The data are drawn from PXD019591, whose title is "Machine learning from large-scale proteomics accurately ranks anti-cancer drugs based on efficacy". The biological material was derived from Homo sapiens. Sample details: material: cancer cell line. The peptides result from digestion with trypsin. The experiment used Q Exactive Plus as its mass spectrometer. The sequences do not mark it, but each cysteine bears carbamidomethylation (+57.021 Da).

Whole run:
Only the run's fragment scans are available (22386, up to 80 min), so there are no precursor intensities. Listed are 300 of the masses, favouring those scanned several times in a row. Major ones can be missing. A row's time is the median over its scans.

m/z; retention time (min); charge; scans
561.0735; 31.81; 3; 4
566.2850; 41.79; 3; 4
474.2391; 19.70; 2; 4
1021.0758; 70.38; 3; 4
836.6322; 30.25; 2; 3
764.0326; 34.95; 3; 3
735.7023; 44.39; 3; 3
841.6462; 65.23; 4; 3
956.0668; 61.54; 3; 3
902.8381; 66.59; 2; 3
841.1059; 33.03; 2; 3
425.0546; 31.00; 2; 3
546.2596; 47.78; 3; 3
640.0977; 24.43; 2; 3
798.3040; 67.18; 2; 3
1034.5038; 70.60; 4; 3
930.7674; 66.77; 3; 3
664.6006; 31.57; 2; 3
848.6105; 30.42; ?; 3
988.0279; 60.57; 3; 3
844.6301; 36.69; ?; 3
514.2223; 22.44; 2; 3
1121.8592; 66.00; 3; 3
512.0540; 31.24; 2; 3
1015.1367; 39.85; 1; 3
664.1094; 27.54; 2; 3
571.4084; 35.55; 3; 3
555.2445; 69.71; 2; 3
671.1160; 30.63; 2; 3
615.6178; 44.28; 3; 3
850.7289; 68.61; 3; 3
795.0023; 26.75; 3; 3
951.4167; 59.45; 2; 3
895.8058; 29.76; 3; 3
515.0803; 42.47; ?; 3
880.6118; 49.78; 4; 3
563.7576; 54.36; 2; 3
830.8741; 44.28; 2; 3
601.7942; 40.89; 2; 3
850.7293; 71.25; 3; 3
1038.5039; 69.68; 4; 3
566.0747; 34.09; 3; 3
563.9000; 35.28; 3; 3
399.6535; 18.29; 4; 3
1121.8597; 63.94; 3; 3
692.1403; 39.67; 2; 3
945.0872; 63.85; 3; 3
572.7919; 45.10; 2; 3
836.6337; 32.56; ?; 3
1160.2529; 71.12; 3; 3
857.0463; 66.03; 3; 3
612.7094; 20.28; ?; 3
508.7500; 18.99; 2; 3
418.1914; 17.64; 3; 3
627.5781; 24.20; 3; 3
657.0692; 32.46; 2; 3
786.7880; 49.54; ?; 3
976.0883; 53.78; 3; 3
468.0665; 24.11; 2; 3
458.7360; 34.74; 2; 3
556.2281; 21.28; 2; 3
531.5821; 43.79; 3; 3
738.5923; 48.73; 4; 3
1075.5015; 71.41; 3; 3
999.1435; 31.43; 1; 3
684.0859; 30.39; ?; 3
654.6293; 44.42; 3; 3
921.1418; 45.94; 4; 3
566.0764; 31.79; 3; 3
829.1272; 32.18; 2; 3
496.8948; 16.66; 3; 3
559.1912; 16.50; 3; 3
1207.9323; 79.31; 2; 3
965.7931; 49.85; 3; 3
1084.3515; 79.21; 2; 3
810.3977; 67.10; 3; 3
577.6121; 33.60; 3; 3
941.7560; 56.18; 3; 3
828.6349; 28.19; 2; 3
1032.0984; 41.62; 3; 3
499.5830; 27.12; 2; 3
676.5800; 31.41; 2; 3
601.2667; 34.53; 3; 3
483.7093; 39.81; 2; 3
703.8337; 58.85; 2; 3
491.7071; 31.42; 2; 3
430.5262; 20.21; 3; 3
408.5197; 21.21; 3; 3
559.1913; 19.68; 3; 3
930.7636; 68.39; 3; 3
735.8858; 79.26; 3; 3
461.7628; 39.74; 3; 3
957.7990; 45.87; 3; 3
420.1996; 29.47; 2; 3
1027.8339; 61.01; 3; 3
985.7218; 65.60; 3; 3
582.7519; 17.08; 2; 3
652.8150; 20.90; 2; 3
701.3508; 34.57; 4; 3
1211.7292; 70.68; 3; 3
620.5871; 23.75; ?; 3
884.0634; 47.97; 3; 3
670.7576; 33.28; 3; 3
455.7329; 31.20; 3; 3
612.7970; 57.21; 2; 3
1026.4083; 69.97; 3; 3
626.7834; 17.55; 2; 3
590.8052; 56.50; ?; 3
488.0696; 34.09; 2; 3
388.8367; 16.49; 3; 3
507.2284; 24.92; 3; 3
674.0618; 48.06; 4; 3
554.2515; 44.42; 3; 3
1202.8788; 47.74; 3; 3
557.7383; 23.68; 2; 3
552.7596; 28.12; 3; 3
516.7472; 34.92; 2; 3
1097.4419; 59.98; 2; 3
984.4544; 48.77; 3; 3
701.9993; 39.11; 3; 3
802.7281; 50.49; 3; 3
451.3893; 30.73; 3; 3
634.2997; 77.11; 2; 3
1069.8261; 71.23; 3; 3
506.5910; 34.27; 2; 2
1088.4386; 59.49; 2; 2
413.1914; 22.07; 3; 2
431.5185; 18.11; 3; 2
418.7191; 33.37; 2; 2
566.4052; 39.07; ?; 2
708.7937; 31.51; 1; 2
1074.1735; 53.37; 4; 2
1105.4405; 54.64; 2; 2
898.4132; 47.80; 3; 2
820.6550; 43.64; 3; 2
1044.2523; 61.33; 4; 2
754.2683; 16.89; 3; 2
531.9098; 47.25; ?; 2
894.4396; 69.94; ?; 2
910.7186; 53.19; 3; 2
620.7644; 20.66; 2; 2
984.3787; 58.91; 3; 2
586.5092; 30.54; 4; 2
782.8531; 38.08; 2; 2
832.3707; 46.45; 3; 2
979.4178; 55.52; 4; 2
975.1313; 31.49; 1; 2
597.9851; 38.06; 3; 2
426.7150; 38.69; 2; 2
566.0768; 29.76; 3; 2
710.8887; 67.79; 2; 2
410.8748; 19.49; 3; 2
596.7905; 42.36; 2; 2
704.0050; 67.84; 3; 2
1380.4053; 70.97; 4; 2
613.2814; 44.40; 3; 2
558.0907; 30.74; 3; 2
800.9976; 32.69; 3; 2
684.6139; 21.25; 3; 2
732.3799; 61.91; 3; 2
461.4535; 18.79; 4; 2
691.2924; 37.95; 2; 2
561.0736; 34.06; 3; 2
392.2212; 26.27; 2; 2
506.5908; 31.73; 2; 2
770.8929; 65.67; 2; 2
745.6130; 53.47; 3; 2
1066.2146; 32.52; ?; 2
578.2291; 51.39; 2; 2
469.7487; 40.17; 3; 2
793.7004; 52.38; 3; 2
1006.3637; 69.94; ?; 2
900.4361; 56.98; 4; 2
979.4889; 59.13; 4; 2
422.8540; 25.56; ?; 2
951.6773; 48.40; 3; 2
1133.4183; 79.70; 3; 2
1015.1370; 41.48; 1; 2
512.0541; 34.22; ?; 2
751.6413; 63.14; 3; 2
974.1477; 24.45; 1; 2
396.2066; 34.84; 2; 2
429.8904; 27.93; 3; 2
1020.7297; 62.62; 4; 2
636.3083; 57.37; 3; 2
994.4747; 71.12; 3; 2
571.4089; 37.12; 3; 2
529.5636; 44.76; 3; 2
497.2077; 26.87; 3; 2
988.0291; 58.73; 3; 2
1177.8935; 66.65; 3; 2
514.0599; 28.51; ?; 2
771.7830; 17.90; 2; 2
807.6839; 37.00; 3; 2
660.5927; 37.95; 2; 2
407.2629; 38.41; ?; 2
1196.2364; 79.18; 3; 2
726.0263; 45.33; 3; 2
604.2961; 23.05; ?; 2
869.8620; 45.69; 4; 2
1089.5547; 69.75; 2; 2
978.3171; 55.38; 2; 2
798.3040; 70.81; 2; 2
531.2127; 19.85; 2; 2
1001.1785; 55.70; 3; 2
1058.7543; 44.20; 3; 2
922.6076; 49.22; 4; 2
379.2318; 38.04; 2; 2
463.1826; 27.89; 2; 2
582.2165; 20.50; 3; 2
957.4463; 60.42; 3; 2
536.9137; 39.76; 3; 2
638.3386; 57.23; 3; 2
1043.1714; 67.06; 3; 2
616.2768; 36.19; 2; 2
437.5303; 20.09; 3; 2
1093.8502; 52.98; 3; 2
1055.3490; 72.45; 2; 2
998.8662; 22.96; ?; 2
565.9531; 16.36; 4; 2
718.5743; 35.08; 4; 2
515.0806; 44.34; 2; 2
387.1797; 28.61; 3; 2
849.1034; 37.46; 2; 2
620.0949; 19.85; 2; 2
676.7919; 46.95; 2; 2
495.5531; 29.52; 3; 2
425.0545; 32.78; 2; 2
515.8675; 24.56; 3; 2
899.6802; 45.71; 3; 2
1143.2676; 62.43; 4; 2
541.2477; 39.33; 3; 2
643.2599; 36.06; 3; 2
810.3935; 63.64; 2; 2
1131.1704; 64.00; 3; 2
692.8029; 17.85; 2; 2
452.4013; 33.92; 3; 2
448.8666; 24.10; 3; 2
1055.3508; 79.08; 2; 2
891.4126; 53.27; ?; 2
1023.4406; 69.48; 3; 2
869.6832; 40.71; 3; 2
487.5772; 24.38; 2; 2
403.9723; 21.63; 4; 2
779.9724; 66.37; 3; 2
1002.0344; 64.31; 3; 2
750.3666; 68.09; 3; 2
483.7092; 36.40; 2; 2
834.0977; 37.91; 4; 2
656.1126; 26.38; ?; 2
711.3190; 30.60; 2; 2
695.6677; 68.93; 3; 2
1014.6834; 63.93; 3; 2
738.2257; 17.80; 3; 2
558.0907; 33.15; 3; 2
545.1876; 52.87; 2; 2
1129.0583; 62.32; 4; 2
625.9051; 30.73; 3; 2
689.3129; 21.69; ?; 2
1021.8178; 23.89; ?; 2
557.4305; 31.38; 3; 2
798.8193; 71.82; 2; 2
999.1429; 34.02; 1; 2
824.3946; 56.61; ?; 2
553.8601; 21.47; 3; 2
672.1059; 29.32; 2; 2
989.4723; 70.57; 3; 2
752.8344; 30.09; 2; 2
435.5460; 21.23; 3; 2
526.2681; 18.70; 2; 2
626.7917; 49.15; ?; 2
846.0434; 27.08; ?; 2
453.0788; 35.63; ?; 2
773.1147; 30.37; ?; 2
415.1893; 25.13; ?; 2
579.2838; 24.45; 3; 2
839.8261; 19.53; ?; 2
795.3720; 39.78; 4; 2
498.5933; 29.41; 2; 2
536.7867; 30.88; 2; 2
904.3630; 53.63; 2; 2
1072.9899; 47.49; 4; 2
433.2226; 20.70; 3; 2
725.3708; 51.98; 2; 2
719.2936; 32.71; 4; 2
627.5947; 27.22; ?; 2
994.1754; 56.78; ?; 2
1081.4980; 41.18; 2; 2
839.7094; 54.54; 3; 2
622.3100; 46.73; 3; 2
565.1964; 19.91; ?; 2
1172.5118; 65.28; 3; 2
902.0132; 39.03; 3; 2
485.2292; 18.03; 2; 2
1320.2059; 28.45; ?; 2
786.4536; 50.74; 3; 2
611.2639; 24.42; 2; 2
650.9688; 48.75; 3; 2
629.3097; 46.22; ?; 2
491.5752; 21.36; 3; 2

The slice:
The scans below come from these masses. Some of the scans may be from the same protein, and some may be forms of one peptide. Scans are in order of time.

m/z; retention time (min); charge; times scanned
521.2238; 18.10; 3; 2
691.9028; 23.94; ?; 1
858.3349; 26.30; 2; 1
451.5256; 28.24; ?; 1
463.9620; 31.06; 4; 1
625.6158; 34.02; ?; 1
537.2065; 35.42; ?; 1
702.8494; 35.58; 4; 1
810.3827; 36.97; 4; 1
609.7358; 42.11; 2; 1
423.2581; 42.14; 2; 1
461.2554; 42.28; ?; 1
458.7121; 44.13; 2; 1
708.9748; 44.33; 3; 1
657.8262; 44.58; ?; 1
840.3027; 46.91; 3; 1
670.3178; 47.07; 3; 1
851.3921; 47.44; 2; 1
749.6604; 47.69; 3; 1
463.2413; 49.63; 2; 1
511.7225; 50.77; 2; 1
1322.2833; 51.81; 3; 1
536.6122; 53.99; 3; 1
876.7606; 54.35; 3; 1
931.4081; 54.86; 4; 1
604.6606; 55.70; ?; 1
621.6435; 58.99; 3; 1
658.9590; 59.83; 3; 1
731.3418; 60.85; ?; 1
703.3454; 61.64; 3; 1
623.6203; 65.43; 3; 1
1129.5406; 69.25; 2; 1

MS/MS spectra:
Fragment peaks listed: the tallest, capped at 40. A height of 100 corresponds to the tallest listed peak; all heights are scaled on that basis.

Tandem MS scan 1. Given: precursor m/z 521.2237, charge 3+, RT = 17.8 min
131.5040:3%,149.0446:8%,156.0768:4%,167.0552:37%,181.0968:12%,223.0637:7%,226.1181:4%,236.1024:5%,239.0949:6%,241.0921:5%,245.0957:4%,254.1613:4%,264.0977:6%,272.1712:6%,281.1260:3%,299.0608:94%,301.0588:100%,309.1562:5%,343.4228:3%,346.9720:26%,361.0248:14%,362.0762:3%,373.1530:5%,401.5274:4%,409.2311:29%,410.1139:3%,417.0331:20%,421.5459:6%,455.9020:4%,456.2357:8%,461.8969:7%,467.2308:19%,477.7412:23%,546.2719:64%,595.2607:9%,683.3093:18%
Assignment: M[Oxidation]PQPSSGRES[Phospho]PRH
Match confidence: 0.75
Alternatives: M[Oxidation]PQPS[Phospho]SGRESPRH (confidence 0.05); M[Oxidation]PQPSS[Phospho]GRESPRH (confidence 0.05)
Source protein: Isoform 2 of NADH dehydrogenase [ubiquinone] flavoprotein 3, mitochondrial (NDUFV3, P56181-2) (or a close relative)
Annotation (best match):
156.0768: y1
409.2311: y3
595.2607: y10(2+)
245.0957: b2
373.1530: b3
546.2719: y10-98(2+)
181.0968: b2-64
309.1562: b3-64

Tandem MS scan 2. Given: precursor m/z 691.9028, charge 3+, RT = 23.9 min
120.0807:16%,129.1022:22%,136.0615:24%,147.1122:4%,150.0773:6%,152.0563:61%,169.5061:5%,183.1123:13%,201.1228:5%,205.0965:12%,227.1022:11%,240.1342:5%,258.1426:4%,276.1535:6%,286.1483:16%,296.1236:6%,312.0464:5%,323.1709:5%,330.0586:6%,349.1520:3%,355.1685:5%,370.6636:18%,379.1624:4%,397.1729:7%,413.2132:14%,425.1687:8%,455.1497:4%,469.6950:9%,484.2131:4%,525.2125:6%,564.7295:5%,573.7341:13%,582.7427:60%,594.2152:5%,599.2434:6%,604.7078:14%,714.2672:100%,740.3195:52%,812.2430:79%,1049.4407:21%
Assignment: RES[Phospho]EDDPES[Phospho]EPDDHEK
Match confidence: 0.99
Alternatives: none in contention
Source protein: Intron Large complex component GCFC2 (GCFC2, P16383)
Annotation:
147.1122: y1
276.1535: y2
413.2132: y3
740.3195: y6
370.6636: y6(2+)
286.1483: b2
812.2430: b6
455.1497: b7(2+)
129.1022: y1-18
258.1426: y2-18
469.6950: y8-98(2+)
582.7427: y10-98(2+)
355.1685: b3-98
484.2131: b4-98
599.2434: b5-98
714.2672: b6-98
227.1022: internal-PE
594.2152: internal-PDDHE

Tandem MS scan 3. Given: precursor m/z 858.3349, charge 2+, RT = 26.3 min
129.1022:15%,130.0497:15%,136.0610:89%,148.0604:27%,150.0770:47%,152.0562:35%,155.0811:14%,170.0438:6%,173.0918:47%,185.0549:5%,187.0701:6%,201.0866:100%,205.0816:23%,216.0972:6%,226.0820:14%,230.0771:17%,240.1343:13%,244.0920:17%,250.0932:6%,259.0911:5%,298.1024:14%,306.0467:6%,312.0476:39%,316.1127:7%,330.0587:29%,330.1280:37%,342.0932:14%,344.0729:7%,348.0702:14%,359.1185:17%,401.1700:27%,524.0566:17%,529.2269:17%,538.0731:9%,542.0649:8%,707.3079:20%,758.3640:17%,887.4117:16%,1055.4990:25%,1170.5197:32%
Assignment: AEEAQKTES[Phospho]VDNEGE
Match confidence: 0.99
Alternatives: none in contention
Source protein: High mobility group nucleosome-binding domain-containing protein 3 (HMGN3, Q15651)
Annotation:
148.0604: y1
205.0816: y2
201.0866: b2
330.1280: b3
401.1700: b4
529.2269: b5
758.3640: b7
887.4117: b8
130.0497: y1-18
187.0701: y2-18
316.1127: y3-18
1055.4990: b10-98
1170.5197: b11-98
707.3079: b13-98(2+)
173.0918: a2
216.0972: internal-NE-28
226.0820: internal-NE-18
230.0771: internal-DN
244.0920: internal-NE
259.0911: internal-EE
359.1185: internal-DNE

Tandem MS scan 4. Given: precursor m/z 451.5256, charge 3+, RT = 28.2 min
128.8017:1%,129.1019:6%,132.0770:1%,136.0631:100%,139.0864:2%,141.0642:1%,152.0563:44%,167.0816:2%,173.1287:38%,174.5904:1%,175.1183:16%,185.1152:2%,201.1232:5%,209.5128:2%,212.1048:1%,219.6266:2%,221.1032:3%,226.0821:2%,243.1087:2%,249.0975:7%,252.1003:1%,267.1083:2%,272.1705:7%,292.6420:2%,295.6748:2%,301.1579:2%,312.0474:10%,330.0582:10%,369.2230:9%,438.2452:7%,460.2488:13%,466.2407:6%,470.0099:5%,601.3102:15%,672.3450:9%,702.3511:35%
Assignment: EHQTSAYS[Phospho]PPR
Match confidence: 0.95
Alternatives: none in contention
Source protein: Isoform 3 of Abscission/NoCut checkpoint regulator (ZFYVE19, Q96K21-3) (or a close relative)
Annotation:
175.1183: y1
272.1705: y2
369.2230: y3
185.1152: y3(2+)
267.1083: b2
438.2452: y4-98
219.6266: y4-98(2+)
601.3102: y5-98
301.1579: y5-98(2+)
672.3450: y6-98
249.0975: b2-18

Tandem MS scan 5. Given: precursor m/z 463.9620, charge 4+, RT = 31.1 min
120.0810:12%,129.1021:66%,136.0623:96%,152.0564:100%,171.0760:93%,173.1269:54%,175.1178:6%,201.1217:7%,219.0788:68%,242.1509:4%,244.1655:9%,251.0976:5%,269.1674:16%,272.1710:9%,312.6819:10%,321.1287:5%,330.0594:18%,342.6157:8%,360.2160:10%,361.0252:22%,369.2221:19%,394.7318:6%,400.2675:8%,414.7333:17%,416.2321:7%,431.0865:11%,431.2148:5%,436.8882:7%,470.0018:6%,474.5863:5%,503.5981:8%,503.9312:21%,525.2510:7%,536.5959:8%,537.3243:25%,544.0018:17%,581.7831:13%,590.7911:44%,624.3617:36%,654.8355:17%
Assignment: DMSLKDS[Phospho]GSDLSHRPK
Match confidence: 0.55
Alternatives: DMSLKDSGS[Phospho]DLSHRPK (confidence 0.35)
Source protein: Histone acetyltransferase KAT7 (KAT7, O95251)
Annotation (best match):
244.1655: y2
400.2675: y3
537.3243: y4
269.1674: y4(2+)
624.3617: y5
312.6819: y5(2+)
369.2221: y6(2+)
129.1021: y1-18
360.2160: y6-18(2+)
590.7911: y11-98(2+)
654.8355: y12-98(2+)
219.0788: a2

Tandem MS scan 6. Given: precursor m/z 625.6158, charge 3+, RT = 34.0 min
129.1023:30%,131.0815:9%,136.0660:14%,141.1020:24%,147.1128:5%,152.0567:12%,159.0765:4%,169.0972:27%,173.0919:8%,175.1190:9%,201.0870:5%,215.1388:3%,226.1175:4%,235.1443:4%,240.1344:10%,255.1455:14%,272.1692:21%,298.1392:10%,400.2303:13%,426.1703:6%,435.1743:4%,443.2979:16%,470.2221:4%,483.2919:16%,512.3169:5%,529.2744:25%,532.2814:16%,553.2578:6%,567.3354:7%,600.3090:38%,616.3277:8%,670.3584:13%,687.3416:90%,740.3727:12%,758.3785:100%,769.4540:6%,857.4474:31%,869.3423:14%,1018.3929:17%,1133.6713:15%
Assignment: NKTSTT[Phospho]SSMVASAEQPR
Match confidence: 0.25
Alternatives: NKTSTTS[Phospho]SMVASAEQPR (confidence 0.25); NKTS[Phospho]TTSSMVASAEQPR (confidence 0.20); NKTST[Phospho]TSSMVASAEQPR (confidence 0.10); another sequence or form (confidence 0.20)
Source protein: Protein phosphatase inhibitor 2 (PPP1R2, P41236) (or a close relative), if the peptide is right
Annotation (best match):
175.1190: y1
272.1692: y2
400.2303: y3
529.2744: y4
600.3090: y5
687.3416: y6
758.3785: y7
857.4474: y8
1018.3929: b9
255.1455: y2-17
740.3727: y7-18
226.1175: b2-17
869.3423: b8-18
435.1743: b8-18(2+)
131.0815: internal-AS-28
159.0765: internal-AS
173.0919: internal-AE-28
201.0870: internal-AE

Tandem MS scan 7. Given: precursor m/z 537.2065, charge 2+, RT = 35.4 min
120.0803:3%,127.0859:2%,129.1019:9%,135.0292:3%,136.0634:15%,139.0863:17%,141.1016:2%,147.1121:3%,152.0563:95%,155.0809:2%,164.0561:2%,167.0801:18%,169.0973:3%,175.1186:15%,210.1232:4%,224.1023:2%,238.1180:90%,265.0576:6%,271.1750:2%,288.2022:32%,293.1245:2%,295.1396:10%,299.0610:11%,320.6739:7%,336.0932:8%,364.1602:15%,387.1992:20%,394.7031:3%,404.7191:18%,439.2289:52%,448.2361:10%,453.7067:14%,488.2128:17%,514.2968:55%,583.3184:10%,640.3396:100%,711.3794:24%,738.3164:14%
Assignment: S[Phospho]PAGS[Phospho]PELR
Match confidence: 0.99
Alternatives: none in contention
Source protein: Chromosome alignment-maintaining phosphoprotein 1 (CHAMP1, Q96JM3)
Annotation:
175.1186: y1
288.2022: y2
514.2968: y4
738.3164: y6
453.7067: y8(2+)
265.0576: b2
336.0932: b3
271.1750: y2-17
583.3184: y5-98
640.3396: y6-98
320.6739: y6-98(2+)
711.3794: y7-98
404.7191: y8-98(2+)
167.0801: b2-98
238.1180: b3-98
295.1396: b4-98
488.2128: p-98(2+)
141.1016: internal-PA-28
169.0973: internal-PA

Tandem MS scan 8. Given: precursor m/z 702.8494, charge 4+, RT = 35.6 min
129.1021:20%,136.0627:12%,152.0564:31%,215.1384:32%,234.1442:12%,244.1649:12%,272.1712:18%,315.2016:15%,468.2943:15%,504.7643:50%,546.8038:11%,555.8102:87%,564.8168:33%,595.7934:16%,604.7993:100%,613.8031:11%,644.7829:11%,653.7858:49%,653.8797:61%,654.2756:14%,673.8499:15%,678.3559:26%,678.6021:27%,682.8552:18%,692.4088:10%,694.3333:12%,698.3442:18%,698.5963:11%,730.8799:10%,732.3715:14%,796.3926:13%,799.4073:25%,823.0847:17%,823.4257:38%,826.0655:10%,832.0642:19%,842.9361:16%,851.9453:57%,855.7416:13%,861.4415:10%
Assignment: ELPRPVLEGQQS[Phospho]ERTPNNRPDAPK
Match confidence: 0.65
Alternatives: ELPRPVLEGQQSERT[Phospho]PNNRPDAPK (confidence 0.25)
Source protein: U3 small nucleolar RNA-associated protein 14 homolog A (UTP14A, Q9BVJ6) (or a close relative)
Annotation (best match):
244.1649: y2
315.2016: y3
504.7643: y9(2+)
692.4088: b6
832.0642: b21(3+)
855.7416: b22(3+)
129.1021: y1-18
732.3715: y13-98(2+)
796.3926: y14-98(2+)
851.9453: b15-98(2+)
215.1384: a2
678.3559: p-98(4+)
698.3442: p-18(4+)
698.5963: p-17(4+)
678.6021: p-98(4+) 13C

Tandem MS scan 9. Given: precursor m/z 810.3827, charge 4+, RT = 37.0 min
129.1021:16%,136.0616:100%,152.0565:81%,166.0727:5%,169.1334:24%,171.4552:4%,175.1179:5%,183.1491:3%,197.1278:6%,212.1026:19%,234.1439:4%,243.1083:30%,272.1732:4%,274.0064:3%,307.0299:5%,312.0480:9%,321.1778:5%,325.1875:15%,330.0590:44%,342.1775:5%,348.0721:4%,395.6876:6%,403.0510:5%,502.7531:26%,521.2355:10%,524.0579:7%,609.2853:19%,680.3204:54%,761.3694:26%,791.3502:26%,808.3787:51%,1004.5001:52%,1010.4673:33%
Assignment: GGQVSLTVHGTQQVHS[Phospho]PPEQSPVQANSSSSK
Match confidence: 0.55
Alternatives: GGQVS[Phospho]LTVHGTQQVHSPPEQSPVQANSSSSK (confidence 0.10); GGQVSLT[Phospho]VHGTQQVHSPPEQSPVQANSSSSK (confidence 0.05); GGQVSLTVHGTQQVHSPPEQS[Phospho]PVQANSSSSK (confidence 0.05); another sequence or form (confidence 0.25)
Source protein: MHC class II regulatory factor RFX1 (RFX1, P22670)
Annotation (best match):
234.1439: y2
321.1778: y3
609.2853: y6
680.3204: y7
808.3787: y8
1004.5001: y10
502.7531: y10(2+)
243.1083: b3
342.1775: b4
1010.4673: b19(2+)
129.1021: y1-18
791.3502: y8-17
395.6876: y8-18(2+)
169.1334: internal-PV-28
197.1278: internal-PV
325.1875: internal-PVQ

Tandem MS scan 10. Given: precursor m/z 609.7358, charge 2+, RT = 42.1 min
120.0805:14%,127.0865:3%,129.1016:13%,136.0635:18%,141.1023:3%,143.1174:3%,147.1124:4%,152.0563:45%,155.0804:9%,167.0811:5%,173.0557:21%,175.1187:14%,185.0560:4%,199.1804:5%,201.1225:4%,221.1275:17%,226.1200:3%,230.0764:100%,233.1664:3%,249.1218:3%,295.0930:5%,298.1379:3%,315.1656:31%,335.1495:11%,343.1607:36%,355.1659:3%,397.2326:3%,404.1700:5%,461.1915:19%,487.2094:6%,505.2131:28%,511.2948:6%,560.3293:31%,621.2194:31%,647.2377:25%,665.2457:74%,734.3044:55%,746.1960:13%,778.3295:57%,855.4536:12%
Assignment: DGGLICTS[Phospho]CR
Match confidence: 0.85
Alternatives: DGGLICT[Phospho]SCR (confidence 0.15)
Source protein: Coronin-1A (CORO1A, P31146)
Annotation (best match):
175.1187: y1
335.1495: y2
173.0557: b2
230.0764: b3
343.1607: b4
404.1700: y3-98
505.2131: y4-98
665.2457: y5-98
746.1960: y5-17
778.3295: y6-98
315.1656: a4

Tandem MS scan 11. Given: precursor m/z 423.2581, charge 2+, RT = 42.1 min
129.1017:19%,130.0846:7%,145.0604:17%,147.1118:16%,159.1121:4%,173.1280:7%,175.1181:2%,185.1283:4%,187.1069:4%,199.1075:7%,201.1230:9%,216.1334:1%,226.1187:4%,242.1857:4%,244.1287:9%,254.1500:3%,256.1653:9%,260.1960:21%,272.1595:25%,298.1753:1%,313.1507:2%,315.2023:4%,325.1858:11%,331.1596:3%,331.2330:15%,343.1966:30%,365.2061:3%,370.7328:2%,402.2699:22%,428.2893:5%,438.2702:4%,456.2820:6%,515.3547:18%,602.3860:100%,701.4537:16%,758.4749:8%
Assignment: SGVSLAALK
Match confidence: 0.99
Alternatives: none in contention
Source protein: Histone H1.3 (H1-3, P16402) (or a close relative)
Annotation:
147.1118: y1
260.1960: y2
331.2330: y3
402.2699: y4
515.3547: y5
602.3860: y6
701.4537: y7
758.4749: y8
145.0604: b2
244.1287: b3
331.1596: b4
129.1017: y1-18
130.0846: y1-17
242.1857: y2-18
370.7328: y8-18(2+)
226.1187: b3-18
313.1507: b4-18
216.1334: a3
159.1121: internal-VS-28
173.1280: internal-SL-28
185.1283: internal-LA
187.1069: internal-VS
201.1230: internal-SL
254.1500: internal-SLA-18
256.1653: internal-LAA
272.1595: internal-SLA
343.1966: internal-SLAA

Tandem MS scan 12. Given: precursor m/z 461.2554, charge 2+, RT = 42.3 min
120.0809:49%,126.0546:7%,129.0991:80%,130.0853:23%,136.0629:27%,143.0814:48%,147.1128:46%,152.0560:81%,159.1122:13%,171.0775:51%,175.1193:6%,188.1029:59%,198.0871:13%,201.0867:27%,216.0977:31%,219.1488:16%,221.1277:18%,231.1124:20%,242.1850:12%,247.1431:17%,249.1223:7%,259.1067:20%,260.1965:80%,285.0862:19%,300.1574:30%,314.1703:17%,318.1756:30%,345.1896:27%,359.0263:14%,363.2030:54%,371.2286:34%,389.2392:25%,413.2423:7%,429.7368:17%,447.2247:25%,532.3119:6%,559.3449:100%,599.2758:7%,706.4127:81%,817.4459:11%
Assignment: GGTGLFELK
Match confidence: 0.75
Alternatives: another sequence or form (confidence 0.25)
Source protein: DNA-directed RNA polymerase I subunit RPA1 (POLR1A, O95602), if the peptide is right
Annotation:
147.1128: y1
260.1965: y2
389.2392: y3
706.4127: y6
216.0977: b3
130.0853: y1-17
242.1850: y2-18
371.2286: y3-18
198.0871: b3-18
188.1029: a3
447.2247: internal-GLFE
120.0809: immonium F

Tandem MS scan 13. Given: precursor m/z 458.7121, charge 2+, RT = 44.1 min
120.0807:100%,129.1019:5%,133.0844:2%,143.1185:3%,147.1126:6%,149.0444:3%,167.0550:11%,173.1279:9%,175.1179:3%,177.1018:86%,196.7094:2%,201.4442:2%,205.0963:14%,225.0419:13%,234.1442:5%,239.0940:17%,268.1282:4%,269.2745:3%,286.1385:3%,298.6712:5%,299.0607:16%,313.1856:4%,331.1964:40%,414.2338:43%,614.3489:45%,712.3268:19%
Assignment: GFSLT[Phospho]PSK
Match confidence: 0.85
Alternatives: GFS[Phospho]LTPSK (confidence 0.15)
Source protein: Coilin (COIL, P38432)
Annotation (best match):
147.1126: y1
234.1442: y2
331.1964: y3
712.3268: y6
205.0963: b2
129.1019: y1-18
313.1856: y3-18
414.2338: y4-98
614.3489: y6-98
177.1018: a2
120.0807: immonium F

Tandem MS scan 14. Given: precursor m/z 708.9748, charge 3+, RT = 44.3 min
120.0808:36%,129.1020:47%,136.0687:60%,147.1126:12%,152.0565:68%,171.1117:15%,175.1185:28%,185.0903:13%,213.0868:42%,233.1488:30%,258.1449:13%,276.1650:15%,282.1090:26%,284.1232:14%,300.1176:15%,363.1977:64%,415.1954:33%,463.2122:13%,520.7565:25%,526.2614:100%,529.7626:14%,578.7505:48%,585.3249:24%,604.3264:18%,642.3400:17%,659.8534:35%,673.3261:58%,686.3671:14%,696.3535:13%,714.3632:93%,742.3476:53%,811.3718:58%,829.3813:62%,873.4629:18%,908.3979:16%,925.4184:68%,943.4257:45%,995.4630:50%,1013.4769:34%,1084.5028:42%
Assignment: KLDVEEPDSANSS[Phospho]FYSTR
Match confidence: 0.95
Alternatives: none in contention
Source protein: Nuclear mitotic apparatus protein 1 (NUMA1, Q14980)
Annotation:
175.1185: y1
276.1650: y2
363.1977: y3
526.2614: y4
673.3261: y5
585.3249: b5
714.3632: b6
1013.4769: b9
1084.5028: b10
742.3476: y6-98
829.3813: y7-98
415.1954: y7-98(2+)
943.4257: y8-98
696.3535: b6-18
995.4630: b9-18
686.3671: a6
185.0903: internal-PD-28
213.0868: internal-PD
282.1090: internal-PDS-18
300.1176: internal-PDS
120.0808: immonium F

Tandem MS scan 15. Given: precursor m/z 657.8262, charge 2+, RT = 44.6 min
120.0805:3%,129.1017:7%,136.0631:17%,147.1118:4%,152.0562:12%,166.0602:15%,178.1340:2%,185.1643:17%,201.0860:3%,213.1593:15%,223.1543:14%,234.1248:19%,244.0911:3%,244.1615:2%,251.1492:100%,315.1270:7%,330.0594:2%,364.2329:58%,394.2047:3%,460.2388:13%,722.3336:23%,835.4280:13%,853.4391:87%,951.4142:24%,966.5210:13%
Assignment: IHIPGGLS[Phospho]PESK
Match confidence: 0.90
Alternatives: none in contention
Source protein: Selenocysteine-specific elongation factor (EEFSEC, P57772)
Annotation:
147.1118: y1
460.2388: y4
951.4142: y9
251.1492: b2
364.2329: b3
129.1017: y1-18
853.4391: y9-98
966.5210: y10-98
223.1543: a2

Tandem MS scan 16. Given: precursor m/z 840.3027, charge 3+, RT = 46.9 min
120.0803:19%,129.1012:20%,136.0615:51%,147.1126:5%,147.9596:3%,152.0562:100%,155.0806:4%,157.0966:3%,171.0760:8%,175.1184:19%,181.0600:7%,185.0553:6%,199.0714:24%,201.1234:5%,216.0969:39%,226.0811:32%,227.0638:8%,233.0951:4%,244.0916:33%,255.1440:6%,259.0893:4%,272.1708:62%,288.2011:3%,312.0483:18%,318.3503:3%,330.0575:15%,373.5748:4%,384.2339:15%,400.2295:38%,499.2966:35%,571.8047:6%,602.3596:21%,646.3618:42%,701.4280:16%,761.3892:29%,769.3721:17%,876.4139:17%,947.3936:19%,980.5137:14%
Assignment: NES[Phospho]EDNKFSDDS[Phospho]DDDFVQPR
Match confidence: 0.35
Alternatives: NESEDNKFS[Phospho]DDS[Phospho]DDDFVQPR (confidence 0.30); NES[Phospho]EDNKFS[Phospho]DDSDDDFVQPR (confidence 0.25)
Source protein: Transcription intermediary factor 1-alpha (TRIM24, O15164)
Annotation (best match):
175.1184: y1
272.1708: y2
400.2295: y3
499.2966: y4
646.3618: y5
761.3892: y6
876.4139: y7
244.0916: b2
255.1440: y2-17
226.0811: b2-18
227.0638: b2-17
216.0969: a2
120.0803: immonium F

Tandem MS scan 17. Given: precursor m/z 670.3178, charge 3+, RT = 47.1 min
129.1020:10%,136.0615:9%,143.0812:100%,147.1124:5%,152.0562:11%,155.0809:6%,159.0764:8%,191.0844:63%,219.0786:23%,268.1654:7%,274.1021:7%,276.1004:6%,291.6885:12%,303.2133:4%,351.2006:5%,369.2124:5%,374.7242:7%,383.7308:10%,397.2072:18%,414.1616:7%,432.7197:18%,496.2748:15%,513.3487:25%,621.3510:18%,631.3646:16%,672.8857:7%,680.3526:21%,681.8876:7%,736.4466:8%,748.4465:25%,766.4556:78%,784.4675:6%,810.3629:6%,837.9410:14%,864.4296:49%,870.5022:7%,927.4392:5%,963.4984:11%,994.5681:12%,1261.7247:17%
Assignment: SMGTGDTPGLEVPSS[Phospho]PLRK
Match confidence: 0.70
Alternatives: SMGTGDTPGLEVPS[Phospho]SPLRK (confidence 0.30)
Source protein: Zinc finger C3HC-type protein 1 (ZC3HC1, Q86WB0)
Annotation (best match):
147.1124: y1
303.2133: y2
513.3487: y4
680.3526: y5
864.4296: y7
432.7197: y7(2+)
963.4984: y8
219.0786: b2
276.1004: b3
129.1020: y1-18
291.6885: y5-98(2+)
766.4556: y7-98
383.7308: y7-98(2+)
994.5681: y9-98
1261.7247: y12-98
631.3646: y12-98(2+)
681.8876: y13-98(2+)
191.0844: a2
155.0809: internal-PG
159.0764: internal-GT
268.1654: internal-PGL
274.1021: internal-TGD
369.2124: internal-TPGL
397.2072: internal-PGLE
496.2748: internal-PGLEV

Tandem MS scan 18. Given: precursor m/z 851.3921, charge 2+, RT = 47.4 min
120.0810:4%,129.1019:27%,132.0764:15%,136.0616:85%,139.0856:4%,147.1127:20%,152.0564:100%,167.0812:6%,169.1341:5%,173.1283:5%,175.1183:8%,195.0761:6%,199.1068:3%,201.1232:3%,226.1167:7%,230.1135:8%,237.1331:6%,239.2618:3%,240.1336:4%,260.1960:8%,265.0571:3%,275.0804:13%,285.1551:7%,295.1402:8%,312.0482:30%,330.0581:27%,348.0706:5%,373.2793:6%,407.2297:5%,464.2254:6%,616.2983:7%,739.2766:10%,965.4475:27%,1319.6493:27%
Assignment: KSS[Phospho]PQSTDTAMDLLK
Match confidence: 0.80
Alternatives: KS[Phospho]SPQSTDTAMDLLK (confidence 0.05); another sequence or form (confidence 0.15)
Source protein: HMG domain-containing protein 4 (HMGXB4, Q9UGU5)
Annotation (best match):
147.1127: y1
260.1960: y2
373.2793: y3
1319.6493: y12
129.1019: y1-18
199.1068: b2-17
285.1551: b3-98

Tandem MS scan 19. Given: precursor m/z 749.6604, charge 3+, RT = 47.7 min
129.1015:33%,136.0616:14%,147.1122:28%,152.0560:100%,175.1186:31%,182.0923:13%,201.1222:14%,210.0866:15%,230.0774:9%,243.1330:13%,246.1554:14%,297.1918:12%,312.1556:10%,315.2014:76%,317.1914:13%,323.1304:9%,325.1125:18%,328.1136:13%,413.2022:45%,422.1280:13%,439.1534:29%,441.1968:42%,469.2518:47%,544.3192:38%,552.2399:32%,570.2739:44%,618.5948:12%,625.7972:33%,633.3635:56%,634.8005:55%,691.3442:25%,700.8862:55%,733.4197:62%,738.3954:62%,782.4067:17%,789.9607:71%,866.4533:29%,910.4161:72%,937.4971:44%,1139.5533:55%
Assignment: [Gln->pyro-Glu]-QSLS[Phospho]SADNLESDAQGHQVAAR
Match confidence: 0.55
Alternatives: [Gln->pyro-Glu]-QSLSS[Phospho]ADNLESDAQGHQVAAR (confidence 0.30); [Gln->pyro-Glu]-QS[Phospho]LSSADNLESDAQGHQVAAR (confidence 0.10)
Source protein: Brefeldin A-inhibited guanine nucleotide-exchange protein 2 (ARFGEF2, Q9Y6D5)
Annotation (best match):
175.1186: y1
246.1554: y2
317.1914: y3
544.3192: y5
738.3954: y7
866.4533: y8
937.4971: y9
469.2518: y9(2+)
1139.5533: y11
570.2739: y11(2+)
634.8005: y12(2+)
691.3442: y13(2+)
312.1556: b3
625.7972: y12-18(2+)

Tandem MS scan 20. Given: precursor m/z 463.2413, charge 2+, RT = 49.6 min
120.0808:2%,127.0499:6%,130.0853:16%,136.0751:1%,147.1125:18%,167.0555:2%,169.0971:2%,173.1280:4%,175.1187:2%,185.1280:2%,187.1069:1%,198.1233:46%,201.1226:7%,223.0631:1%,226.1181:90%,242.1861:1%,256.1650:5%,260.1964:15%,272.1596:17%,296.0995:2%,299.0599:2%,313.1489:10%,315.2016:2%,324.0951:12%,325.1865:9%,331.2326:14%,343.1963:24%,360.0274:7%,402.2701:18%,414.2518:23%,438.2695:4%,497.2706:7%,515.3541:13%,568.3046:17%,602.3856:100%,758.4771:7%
Against scan 11, this peptide measures about 79.97 Da heavier. Shared peaks include scan 11's y1, y2, y3, y4, y5, y6 and y8. Moved by the same mass: scan 11's b3 to 324.0951.
Assignment: S[Phospho]GVSLAALK
Match confidence: 0.99
Alternatives: none in contention
Source protein: Histone H1.3 (H1-3, P16402) (or a close relative)
Annotation:
147.1125: y1
260.1964: y2
331.2326: y3
402.2701: y4
515.3541: y5
602.3856: y6
758.4771: y8
324.0951: b3
130.0853: y1-17
242.1861: y2-18
127.0499: b2-98
226.1181: b3-98
313.1489: b4-98
497.2706: b6-98
568.3046: b7-98
296.0995: a3
414.2518: p-98(2+)
169.0971: internal-VS-18
173.1280: internal-SL-28
185.1280: internal-LA
187.1069: internal-VS
201.1226: internal-SL
256.1650: internal-LAA
272.1596: internal-SLA
343.1963: internal-SLAA

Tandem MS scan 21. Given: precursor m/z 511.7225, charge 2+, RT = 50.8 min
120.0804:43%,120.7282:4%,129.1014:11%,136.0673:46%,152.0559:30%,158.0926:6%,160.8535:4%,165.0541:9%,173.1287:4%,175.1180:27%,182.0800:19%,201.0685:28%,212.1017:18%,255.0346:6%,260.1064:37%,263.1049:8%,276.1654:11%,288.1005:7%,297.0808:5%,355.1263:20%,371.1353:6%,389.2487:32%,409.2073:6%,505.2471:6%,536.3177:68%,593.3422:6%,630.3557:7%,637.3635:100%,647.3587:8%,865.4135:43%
Assignment: SS[Phospho]MTFLTR
Match confidence: 0.65
Alternatives: S[Phospho]SMTFLTR (confidence 0.35)
Source protein: RNA-splicing ligase RtcB homolog (RTCB, Q9Y3I0)
Annotation (best match):
175.1180: y1
276.1654: y2
389.2487: y3
536.3177: y4
637.3635: y5
255.0346: b2
158.0926: y1-17
288.1005: b3-98
120.0804: immonium F

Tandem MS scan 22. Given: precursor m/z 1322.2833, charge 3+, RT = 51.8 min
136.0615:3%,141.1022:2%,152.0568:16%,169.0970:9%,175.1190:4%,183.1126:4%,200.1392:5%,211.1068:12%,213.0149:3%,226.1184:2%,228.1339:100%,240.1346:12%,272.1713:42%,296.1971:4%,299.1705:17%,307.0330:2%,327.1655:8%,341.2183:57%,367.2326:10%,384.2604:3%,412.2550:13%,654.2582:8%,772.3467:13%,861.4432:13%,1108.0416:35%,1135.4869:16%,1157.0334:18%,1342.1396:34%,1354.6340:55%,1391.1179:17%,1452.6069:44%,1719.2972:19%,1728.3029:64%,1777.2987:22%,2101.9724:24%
Assignment: LNLAPAATTSNEPSGNNPPTHLSLDPTNAENTASQS[Phospho]PR
Match confidence: 0.55
Alternatives: LNLAPAATTSNEPSGNNPPTHLSLDPTNAENTAS[Phospho]QSPR (confidence 0.05); another sequence or form (confidence 0.40)
Source protein: Death domain-associated protein 6 (DAXX, Q9UER7), if the peptide is right
Annotation (best match):
175.1190: y1
272.1713: y2
654.2582: y5
1452.6069: y13
1157.0334: y21(2+)
1777.2987: y34(2+)
228.1339: b2
341.2183: b3
412.2550: b4
1354.6340: y13-98
1108.0416: y21-98(2+)
1728.3029: y34-98(2+)
211.1068: b2-17
200.1392: a2
384.2604: a4
141.1022: internal-AP-28
169.0970: internal-AP
240.1346: internal-APA
299.1705: internal-NLA

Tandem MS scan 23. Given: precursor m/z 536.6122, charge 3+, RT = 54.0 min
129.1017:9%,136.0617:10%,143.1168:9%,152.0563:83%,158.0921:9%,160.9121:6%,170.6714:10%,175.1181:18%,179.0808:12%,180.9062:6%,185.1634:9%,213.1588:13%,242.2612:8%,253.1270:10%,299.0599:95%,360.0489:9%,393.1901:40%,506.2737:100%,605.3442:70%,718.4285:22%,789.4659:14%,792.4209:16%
Assignment: KEPVT[Phospho]PSALVLMSR
Match confidence: 0.80
Alternatives: KEPVTPS[Phospho]ALVLMSR (confidence 0.10)
Source protein: Aurora kinase B (AURKB, Q96GD4)
Annotation (best match):
175.1181: y1
393.1901: y3
506.2737: y4
605.3442: y5
718.4285: y6
789.4659: y7
158.0921: y1-17
792.4209: b8-98
185.1634: internal-LV-28
213.1588: internal-LV

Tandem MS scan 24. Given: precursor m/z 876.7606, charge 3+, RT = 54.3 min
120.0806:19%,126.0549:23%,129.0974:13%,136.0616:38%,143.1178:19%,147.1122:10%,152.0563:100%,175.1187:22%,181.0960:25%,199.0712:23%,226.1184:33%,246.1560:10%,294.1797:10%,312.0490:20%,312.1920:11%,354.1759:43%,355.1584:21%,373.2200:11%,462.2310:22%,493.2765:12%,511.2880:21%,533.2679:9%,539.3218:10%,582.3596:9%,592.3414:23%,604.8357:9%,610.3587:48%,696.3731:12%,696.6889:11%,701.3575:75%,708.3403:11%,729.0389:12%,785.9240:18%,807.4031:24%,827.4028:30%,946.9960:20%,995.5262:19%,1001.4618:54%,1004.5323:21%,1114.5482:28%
Assignment: GAAPTLVPQQPEQVLSSGS[Phospho]PAASEAR
Match confidence: 0.80
Alternatives: another sequence or form (confidence 0.20)
Source protein: Pro-interleukin-16 (IL16, Q14005), if the peptide is right
Annotation:
175.1187: y1
246.1560: y2
462.2310: y4
533.2679: y5
701.3575: y7
511.2880: b6
610.3587: b7
827.4028: y9-98
1001.4618: y11-98
1114.5482: y12-98
493.2765: b6-18
592.3414: b7-18
582.3596: a7
294.1797: internal-PTL-18
312.1920: internal-PTL
354.1759: internal-PQQ
355.1584: internal-QPE

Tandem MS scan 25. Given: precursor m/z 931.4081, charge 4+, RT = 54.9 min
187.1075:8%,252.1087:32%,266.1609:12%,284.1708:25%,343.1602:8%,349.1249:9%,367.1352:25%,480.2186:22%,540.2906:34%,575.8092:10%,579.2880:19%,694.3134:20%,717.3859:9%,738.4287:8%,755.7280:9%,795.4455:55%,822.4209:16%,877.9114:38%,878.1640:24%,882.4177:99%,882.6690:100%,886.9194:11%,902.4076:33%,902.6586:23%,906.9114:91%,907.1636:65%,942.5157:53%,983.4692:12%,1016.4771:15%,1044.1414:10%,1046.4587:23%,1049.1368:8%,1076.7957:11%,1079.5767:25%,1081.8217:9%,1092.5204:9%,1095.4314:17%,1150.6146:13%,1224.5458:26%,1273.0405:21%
Assignment: HNDIVDSDS[Phospho]DAEDRGTLS[Phospho]AELTAAHFGGGGGLLHK
Match confidence: 0.25
Alternatives: HNDIVDS[Phospho]DSDAEDRGTLS[Phospho]AELTAAHFGGGGGLLHK (confidence 0.20); HNDIVDS[Phospho]DS[Phospho]DAEDRGTLSAELTAAHFGGGGGLLHK (confidence 0.15); HNDIVDSDS[Phospho]DAEDRGT[Phospho]LSAELTAAHFGGGGGLLHK (confidence 0.10); another sequence or form (confidence 0.30)
Source protein: Nucleolar protein 14 (NOP14, P78316), if the peptide is right
Annotation (best match):
284.1708: y2
738.4287: y8
795.4455: y9
942.5157: y10
1079.5767: y11
540.2906: y11(2+)
1150.6146: y12
575.8092: y12(2+)
252.1087: b2
367.1352: b3
480.2186: b4
579.2880: b5
694.3134: b6
266.1609: y2-18
349.1249: b3-18
1095.4314: b20-98(2+)
906.9114: p-98(4+)
343.1602: internal-NDI
907.1636: p-98(4+) 13C

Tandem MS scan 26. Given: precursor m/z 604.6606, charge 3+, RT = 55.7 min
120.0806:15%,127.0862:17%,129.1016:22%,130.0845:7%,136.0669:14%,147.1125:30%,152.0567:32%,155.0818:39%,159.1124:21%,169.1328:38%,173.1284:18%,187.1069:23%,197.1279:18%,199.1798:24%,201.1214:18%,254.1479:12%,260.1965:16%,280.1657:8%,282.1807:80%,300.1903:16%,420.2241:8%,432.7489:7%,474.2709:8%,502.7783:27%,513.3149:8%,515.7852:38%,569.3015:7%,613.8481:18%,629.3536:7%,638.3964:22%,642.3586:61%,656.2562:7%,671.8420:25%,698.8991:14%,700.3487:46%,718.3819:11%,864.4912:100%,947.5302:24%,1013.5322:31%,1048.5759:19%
Assignment: VSLLGPVTT[Phospho]PEHQLLK
Match confidence: 0.98
Alternatives: none in contention
Source protein: Rac GTPase-activating protein 1 (RACGAP1, Q9H0H5)
Annotation:
147.1125: y1
260.1965: y2
638.3964: y5
864.4912: y7
432.7489: y7(2+)
671.8420: y11(2+)
700.3487: y12(2+)
187.1069: b2
300.1903: b3
129.1016: y1-18
130.0845: y1-17
947.5302: y8-98
474.2709: y8-98(2+)
1048.5759: y9-98
282.1807: b3-18
159.1124: a2
127.0862: internal-GP-28
155.0818: internal-GP
169.1328: internal-PV-28
173.1284: internal-SL-28
197.1279: internal-PV
201.1214: internal-SL
254.1479: internal-GPV
718.3819: internal-PEHQLL

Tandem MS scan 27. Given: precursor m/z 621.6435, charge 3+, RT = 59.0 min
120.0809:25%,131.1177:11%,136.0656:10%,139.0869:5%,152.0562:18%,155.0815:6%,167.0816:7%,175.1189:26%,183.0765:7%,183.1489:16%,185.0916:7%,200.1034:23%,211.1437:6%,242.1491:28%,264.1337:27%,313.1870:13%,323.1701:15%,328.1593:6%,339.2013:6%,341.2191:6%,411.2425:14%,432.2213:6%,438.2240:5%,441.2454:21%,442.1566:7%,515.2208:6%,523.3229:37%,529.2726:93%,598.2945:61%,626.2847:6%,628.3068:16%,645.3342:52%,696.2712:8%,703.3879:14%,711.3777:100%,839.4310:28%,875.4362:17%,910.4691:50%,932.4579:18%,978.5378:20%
Assignment: IQAQFGPLAQLS[Phospho]PQER
Match confidence: 0.99
Alternatives: none in contention
Source protein: Signal transducer and activator of transcription 5B (STAT5B, P51692)
Annotation:
175.1189: y1
432.2213: y3
529.2726: y4
696.2712: y5
242.1491: b2
313.1870: b3
441.2454: b4
645.3342: b6
598.2945: y5-98
711.3777: y6-98
839.4310: y7-98
910.4691: y8-98
628.3068: b6-17
155.0815: internal-GP
183.1489: internal-PL-28
200.1034: internal-QA
211.1437: internal-PL
328.1593: internal-QAQ
339.2013: internal-GPLA
523.3229: internal-PLAQL
120.0809: immonium F

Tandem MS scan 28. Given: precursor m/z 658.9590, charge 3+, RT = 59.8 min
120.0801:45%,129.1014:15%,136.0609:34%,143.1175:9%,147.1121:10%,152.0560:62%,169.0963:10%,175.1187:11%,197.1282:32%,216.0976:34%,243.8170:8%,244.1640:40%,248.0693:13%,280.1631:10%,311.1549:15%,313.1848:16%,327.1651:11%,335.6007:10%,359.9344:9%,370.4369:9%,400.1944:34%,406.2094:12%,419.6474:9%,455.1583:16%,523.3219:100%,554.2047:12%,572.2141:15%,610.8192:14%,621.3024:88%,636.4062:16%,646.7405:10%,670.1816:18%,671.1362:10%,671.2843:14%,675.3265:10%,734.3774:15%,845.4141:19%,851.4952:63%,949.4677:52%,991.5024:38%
Assignment: SCSS[Phospho]PAVSAVSQLPLS[Phospho]PK
Match confidence: 0.75
Alternatives: SCS[Phospho]SPAVSAVSQLPLS[Phospho]PK (confidence 0.20)
Source protein: Little elongation complex subunit 1 (ICE1, Q9Y2F5)
Annotation (best match):
147.1121: y1
244.1640: y2
621.3024: y5
311.1549: y5(2+)
734.3774: y6
949.4677: y8
248.0693: b2
670.1816: b6
129.1014: y1-18
313.1848: y3-98
523.3219: y5-98
636.4062: y6-98
845.4141: y7-17
851.4952: y8-98
572.2141: b6-98
671.2843: b7-98
169.0963: internal-PA
216.0976: internal-SQ

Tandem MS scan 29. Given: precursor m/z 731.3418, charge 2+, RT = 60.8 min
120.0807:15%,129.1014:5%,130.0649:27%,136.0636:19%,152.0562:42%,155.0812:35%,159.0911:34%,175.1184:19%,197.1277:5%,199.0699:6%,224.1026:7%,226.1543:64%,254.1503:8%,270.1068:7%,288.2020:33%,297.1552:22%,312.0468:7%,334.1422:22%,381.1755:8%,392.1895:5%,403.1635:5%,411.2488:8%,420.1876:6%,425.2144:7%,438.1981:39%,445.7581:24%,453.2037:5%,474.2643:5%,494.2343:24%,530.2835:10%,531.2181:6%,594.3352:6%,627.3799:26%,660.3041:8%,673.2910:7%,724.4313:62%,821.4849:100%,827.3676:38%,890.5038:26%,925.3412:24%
Assignment: ESAWS[Phospho]PPPIEIR
Match confidence: 0.99
Alternatives: none in contention
Source protein: Protein ELYS (AHCTF1, Q8WYP5)
Annotation:
175.1184: y1
288.2020: y2
627.3799: y5
724.4313: y6
821.4849: y7
411.2488: y7(2+)
890.5038: y8-98
445.7581: y8-98(2+)
199.0699: b2-18
270.1068: b3-18
159.0911: immonium W

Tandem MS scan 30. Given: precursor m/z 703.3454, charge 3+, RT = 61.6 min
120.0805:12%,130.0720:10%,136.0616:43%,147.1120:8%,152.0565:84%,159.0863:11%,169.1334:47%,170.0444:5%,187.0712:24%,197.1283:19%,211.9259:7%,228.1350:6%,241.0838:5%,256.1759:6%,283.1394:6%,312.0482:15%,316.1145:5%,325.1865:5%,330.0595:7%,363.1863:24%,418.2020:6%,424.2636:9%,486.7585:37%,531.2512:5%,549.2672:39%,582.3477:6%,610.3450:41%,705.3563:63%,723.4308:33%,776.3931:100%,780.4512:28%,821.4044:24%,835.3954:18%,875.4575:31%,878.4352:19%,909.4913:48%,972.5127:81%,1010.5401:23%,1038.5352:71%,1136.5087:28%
Assignment: VRVS[Phospho]WLGEEPVAGVWSEK
Match confidence: 0.99
Alternatives: none in contention
Source protein: Glutamate-rich WD repeat-containing protein 1 (GRWD1, Q9BQ67)
Annotation:
147.1120: y1
363.1863: y3
549.2672: y4
705.3563: y6
776.3931: y7
875.4575: y8
972.5127: y9
486.7585: y9(2+)
256.1759: b2
821.4044: b6
878.4352: b7
1136.5087: b9
531.2512: y4-18
120.0805: b2-17(2+)
424.2636: b4-98
610.3450: b5-98
723.4308: b6-98
780.4512: b7-98
909.4913: b8-98
1038.5352: b9-98
169.1334: internal-PV-28
187.0712: internal-GE
197.1283: internal-PV
228.1350: internal-VAG
316.1145: internal-GEE
325.1865: internal-PVAG

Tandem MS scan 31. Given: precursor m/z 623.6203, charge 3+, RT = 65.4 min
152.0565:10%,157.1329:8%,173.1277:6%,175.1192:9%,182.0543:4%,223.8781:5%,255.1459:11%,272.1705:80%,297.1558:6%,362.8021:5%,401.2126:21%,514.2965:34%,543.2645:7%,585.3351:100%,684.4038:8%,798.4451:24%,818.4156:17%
Assignment: S[Phospho]LSCLSDLDGGVALEPR
Match confidence: 0.45
Alternatives: SLS[Phospho]CLSDLDGGVALEPR (confidence 0.35); SLSCLS[Phospho]DLDGGVALEPR (confidence 0.15)
Source protein: Protein phosphatase 1 regulatory subunit 3D (PPP1R3D, O95685)
Annotation (best match):
175.1192: y1
272.1705: y2
401.2126: y3
514.2965: y4
585.3351: y5
684.4038: y6
798.4451: y8
255.1459: y2-17
543.2645: b5-98

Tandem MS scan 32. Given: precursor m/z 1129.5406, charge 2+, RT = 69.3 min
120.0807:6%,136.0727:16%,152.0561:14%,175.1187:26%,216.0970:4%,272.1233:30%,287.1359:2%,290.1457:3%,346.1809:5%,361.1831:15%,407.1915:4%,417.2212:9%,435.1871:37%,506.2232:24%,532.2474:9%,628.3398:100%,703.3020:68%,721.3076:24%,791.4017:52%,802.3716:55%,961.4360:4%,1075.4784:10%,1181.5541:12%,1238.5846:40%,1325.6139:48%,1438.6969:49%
Assignment: [Carbamyl]-DLYANTVLSGGTTMYPGIADR
Match confidence: 0.85
Alternatives: another sequence or form (confidence 0.15)
Source protein: Actin, cytoplasmic 2 (ACTG1, P63261) (or a close relative)
Annotation:
175.1187: y1
290.1457: y2
361.1831: y3
628.3398: y6
791.4017: y7
1181.5541: y11
1238.5846: y12
1325.6139: y13
1438.6969: y14
272.1233: b2
435.1871: b3
506.2232: b4
721.3076: b6
703.3020: b6-18
802.3716: b7-18
407.1915: a3
216.0970: internal-NT
287.1359: internal-ANT

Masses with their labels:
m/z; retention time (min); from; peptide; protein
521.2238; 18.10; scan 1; M[Oxidation]PQPSSGRES[Phospho]PRH (site uncertain); NDUFV3 (or a close relative)
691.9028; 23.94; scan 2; RES[Phospho]EDDPES[Phospho]EPDDHEK; GCFC2
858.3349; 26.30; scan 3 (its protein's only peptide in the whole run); AEEAQKTES[Phospho]VDNEGE; HMGN3 (rests on one peptide)
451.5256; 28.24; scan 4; EHQTSAYS[Phospho]PPR; ZFYVE19 (or a close relative)
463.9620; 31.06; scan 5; DMSLKDS[Phospho]GSDLSHRPK (site uncertain); KAT7
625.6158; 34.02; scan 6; NKTSTT[Phospho]SSMVASAEQPR (only a guess); PPP1R2 (or a close relative), if the peptide is right
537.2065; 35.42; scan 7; S[Phospho]PAGS[Phospho]PELR; CHAMP1
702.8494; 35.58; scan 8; ELPRPVLEGQQS[Phospho]ERTPNNRPDAPK (site uncertain); UTP14A (or a close relative)
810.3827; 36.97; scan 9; GGQVSLTVHGTQQVHS[Phospho]PPEQSPVQANSSSSK (site uncertain); RFX1
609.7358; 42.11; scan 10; DGGLICTS[Phospho]CR (site uncertain); CORO1A
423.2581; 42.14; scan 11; SGVSLAALK; H1-3 (or a close relative)
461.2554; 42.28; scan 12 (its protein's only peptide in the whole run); GGTGLFELK (uncertain); POLR1A, if the peptide is right (rests on one peptide)
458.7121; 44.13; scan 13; GFSLT[Phospho]PSK (site uncertain); COIL
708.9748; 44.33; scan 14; KLDVEEPDSANSS[Phospho]FYSTR; NUMA1
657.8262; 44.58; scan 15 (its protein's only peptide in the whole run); IHIPGGLS[Phospho]PESK; EEFSEC (rests on one peptide)
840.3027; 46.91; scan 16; NES[Phospho]EDNKFSDDS[Phospho]DDDFVQPR (site uncertain); TRIM24
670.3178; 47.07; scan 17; SMGTGDTPGLEVPSS[Phospho]PLRK (site uncertain); ZC3HC1
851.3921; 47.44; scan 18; KSS[Phospho]PQSTDTAMDLLK (site uncertain); HMGXB4
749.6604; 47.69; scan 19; [Gln->pyro-Glu]-QSLS[Phospho]SADNLESDAQGHQVAAR (site uncertain); ARFGEF2
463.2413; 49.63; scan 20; S[Phospho]GVSLAALK; H1-3 (or a close relative)
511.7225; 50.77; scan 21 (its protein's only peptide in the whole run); SS[Phospho]MTFLTR (site uncertain); RTCB (rests on one peptide)
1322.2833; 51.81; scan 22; LNLAPAATTSNEPSGNNPPTHLSLDPTNAENTASQS[Phospho]PR (uncertain); DAXX, if the peptide is right
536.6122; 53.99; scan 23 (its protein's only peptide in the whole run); KEPVT[Phospho]PSALVLMSR (site uncertain); AURKB (rests on one peptide)
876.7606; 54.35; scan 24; GAAPTLVPQQPEQVLSSGS[Phospho]PAASEAR (uncertain); IL16, if the peptide is right
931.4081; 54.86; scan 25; HNDIVDSDS[Phospho]DAEDRGTLS[Phospho]AELTAAHFGGGGGLLHK (only a guess); NOP14, if the peptide is right
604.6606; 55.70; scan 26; VSLLGPVTT[Phospho]PEHQLLK; RACGAP1
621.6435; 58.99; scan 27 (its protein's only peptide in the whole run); IQAQFGPLAQLS[Phospho]PQER; STAT5B (rests on one peptide)
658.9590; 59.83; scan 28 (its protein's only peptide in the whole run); SCSS[Phospho]PAVSAVSQLPLS[Phospho]PK (site uncertain); ICE1 (rests on one peptide)
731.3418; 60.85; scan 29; ESAWS[Phospho]PPPIEIR; AHCTF1
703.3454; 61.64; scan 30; VRVS[Phospho]WLGEEPVAGVWSEK; GRWD1
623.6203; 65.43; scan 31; S[Phospho]LSCLSDLDGGVALEPR (site uncertain); PPP1R3D
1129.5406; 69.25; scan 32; [Carbamyl]-DLYANTVLSGGTTMYPGIADR; ACTG1 (or a close relative)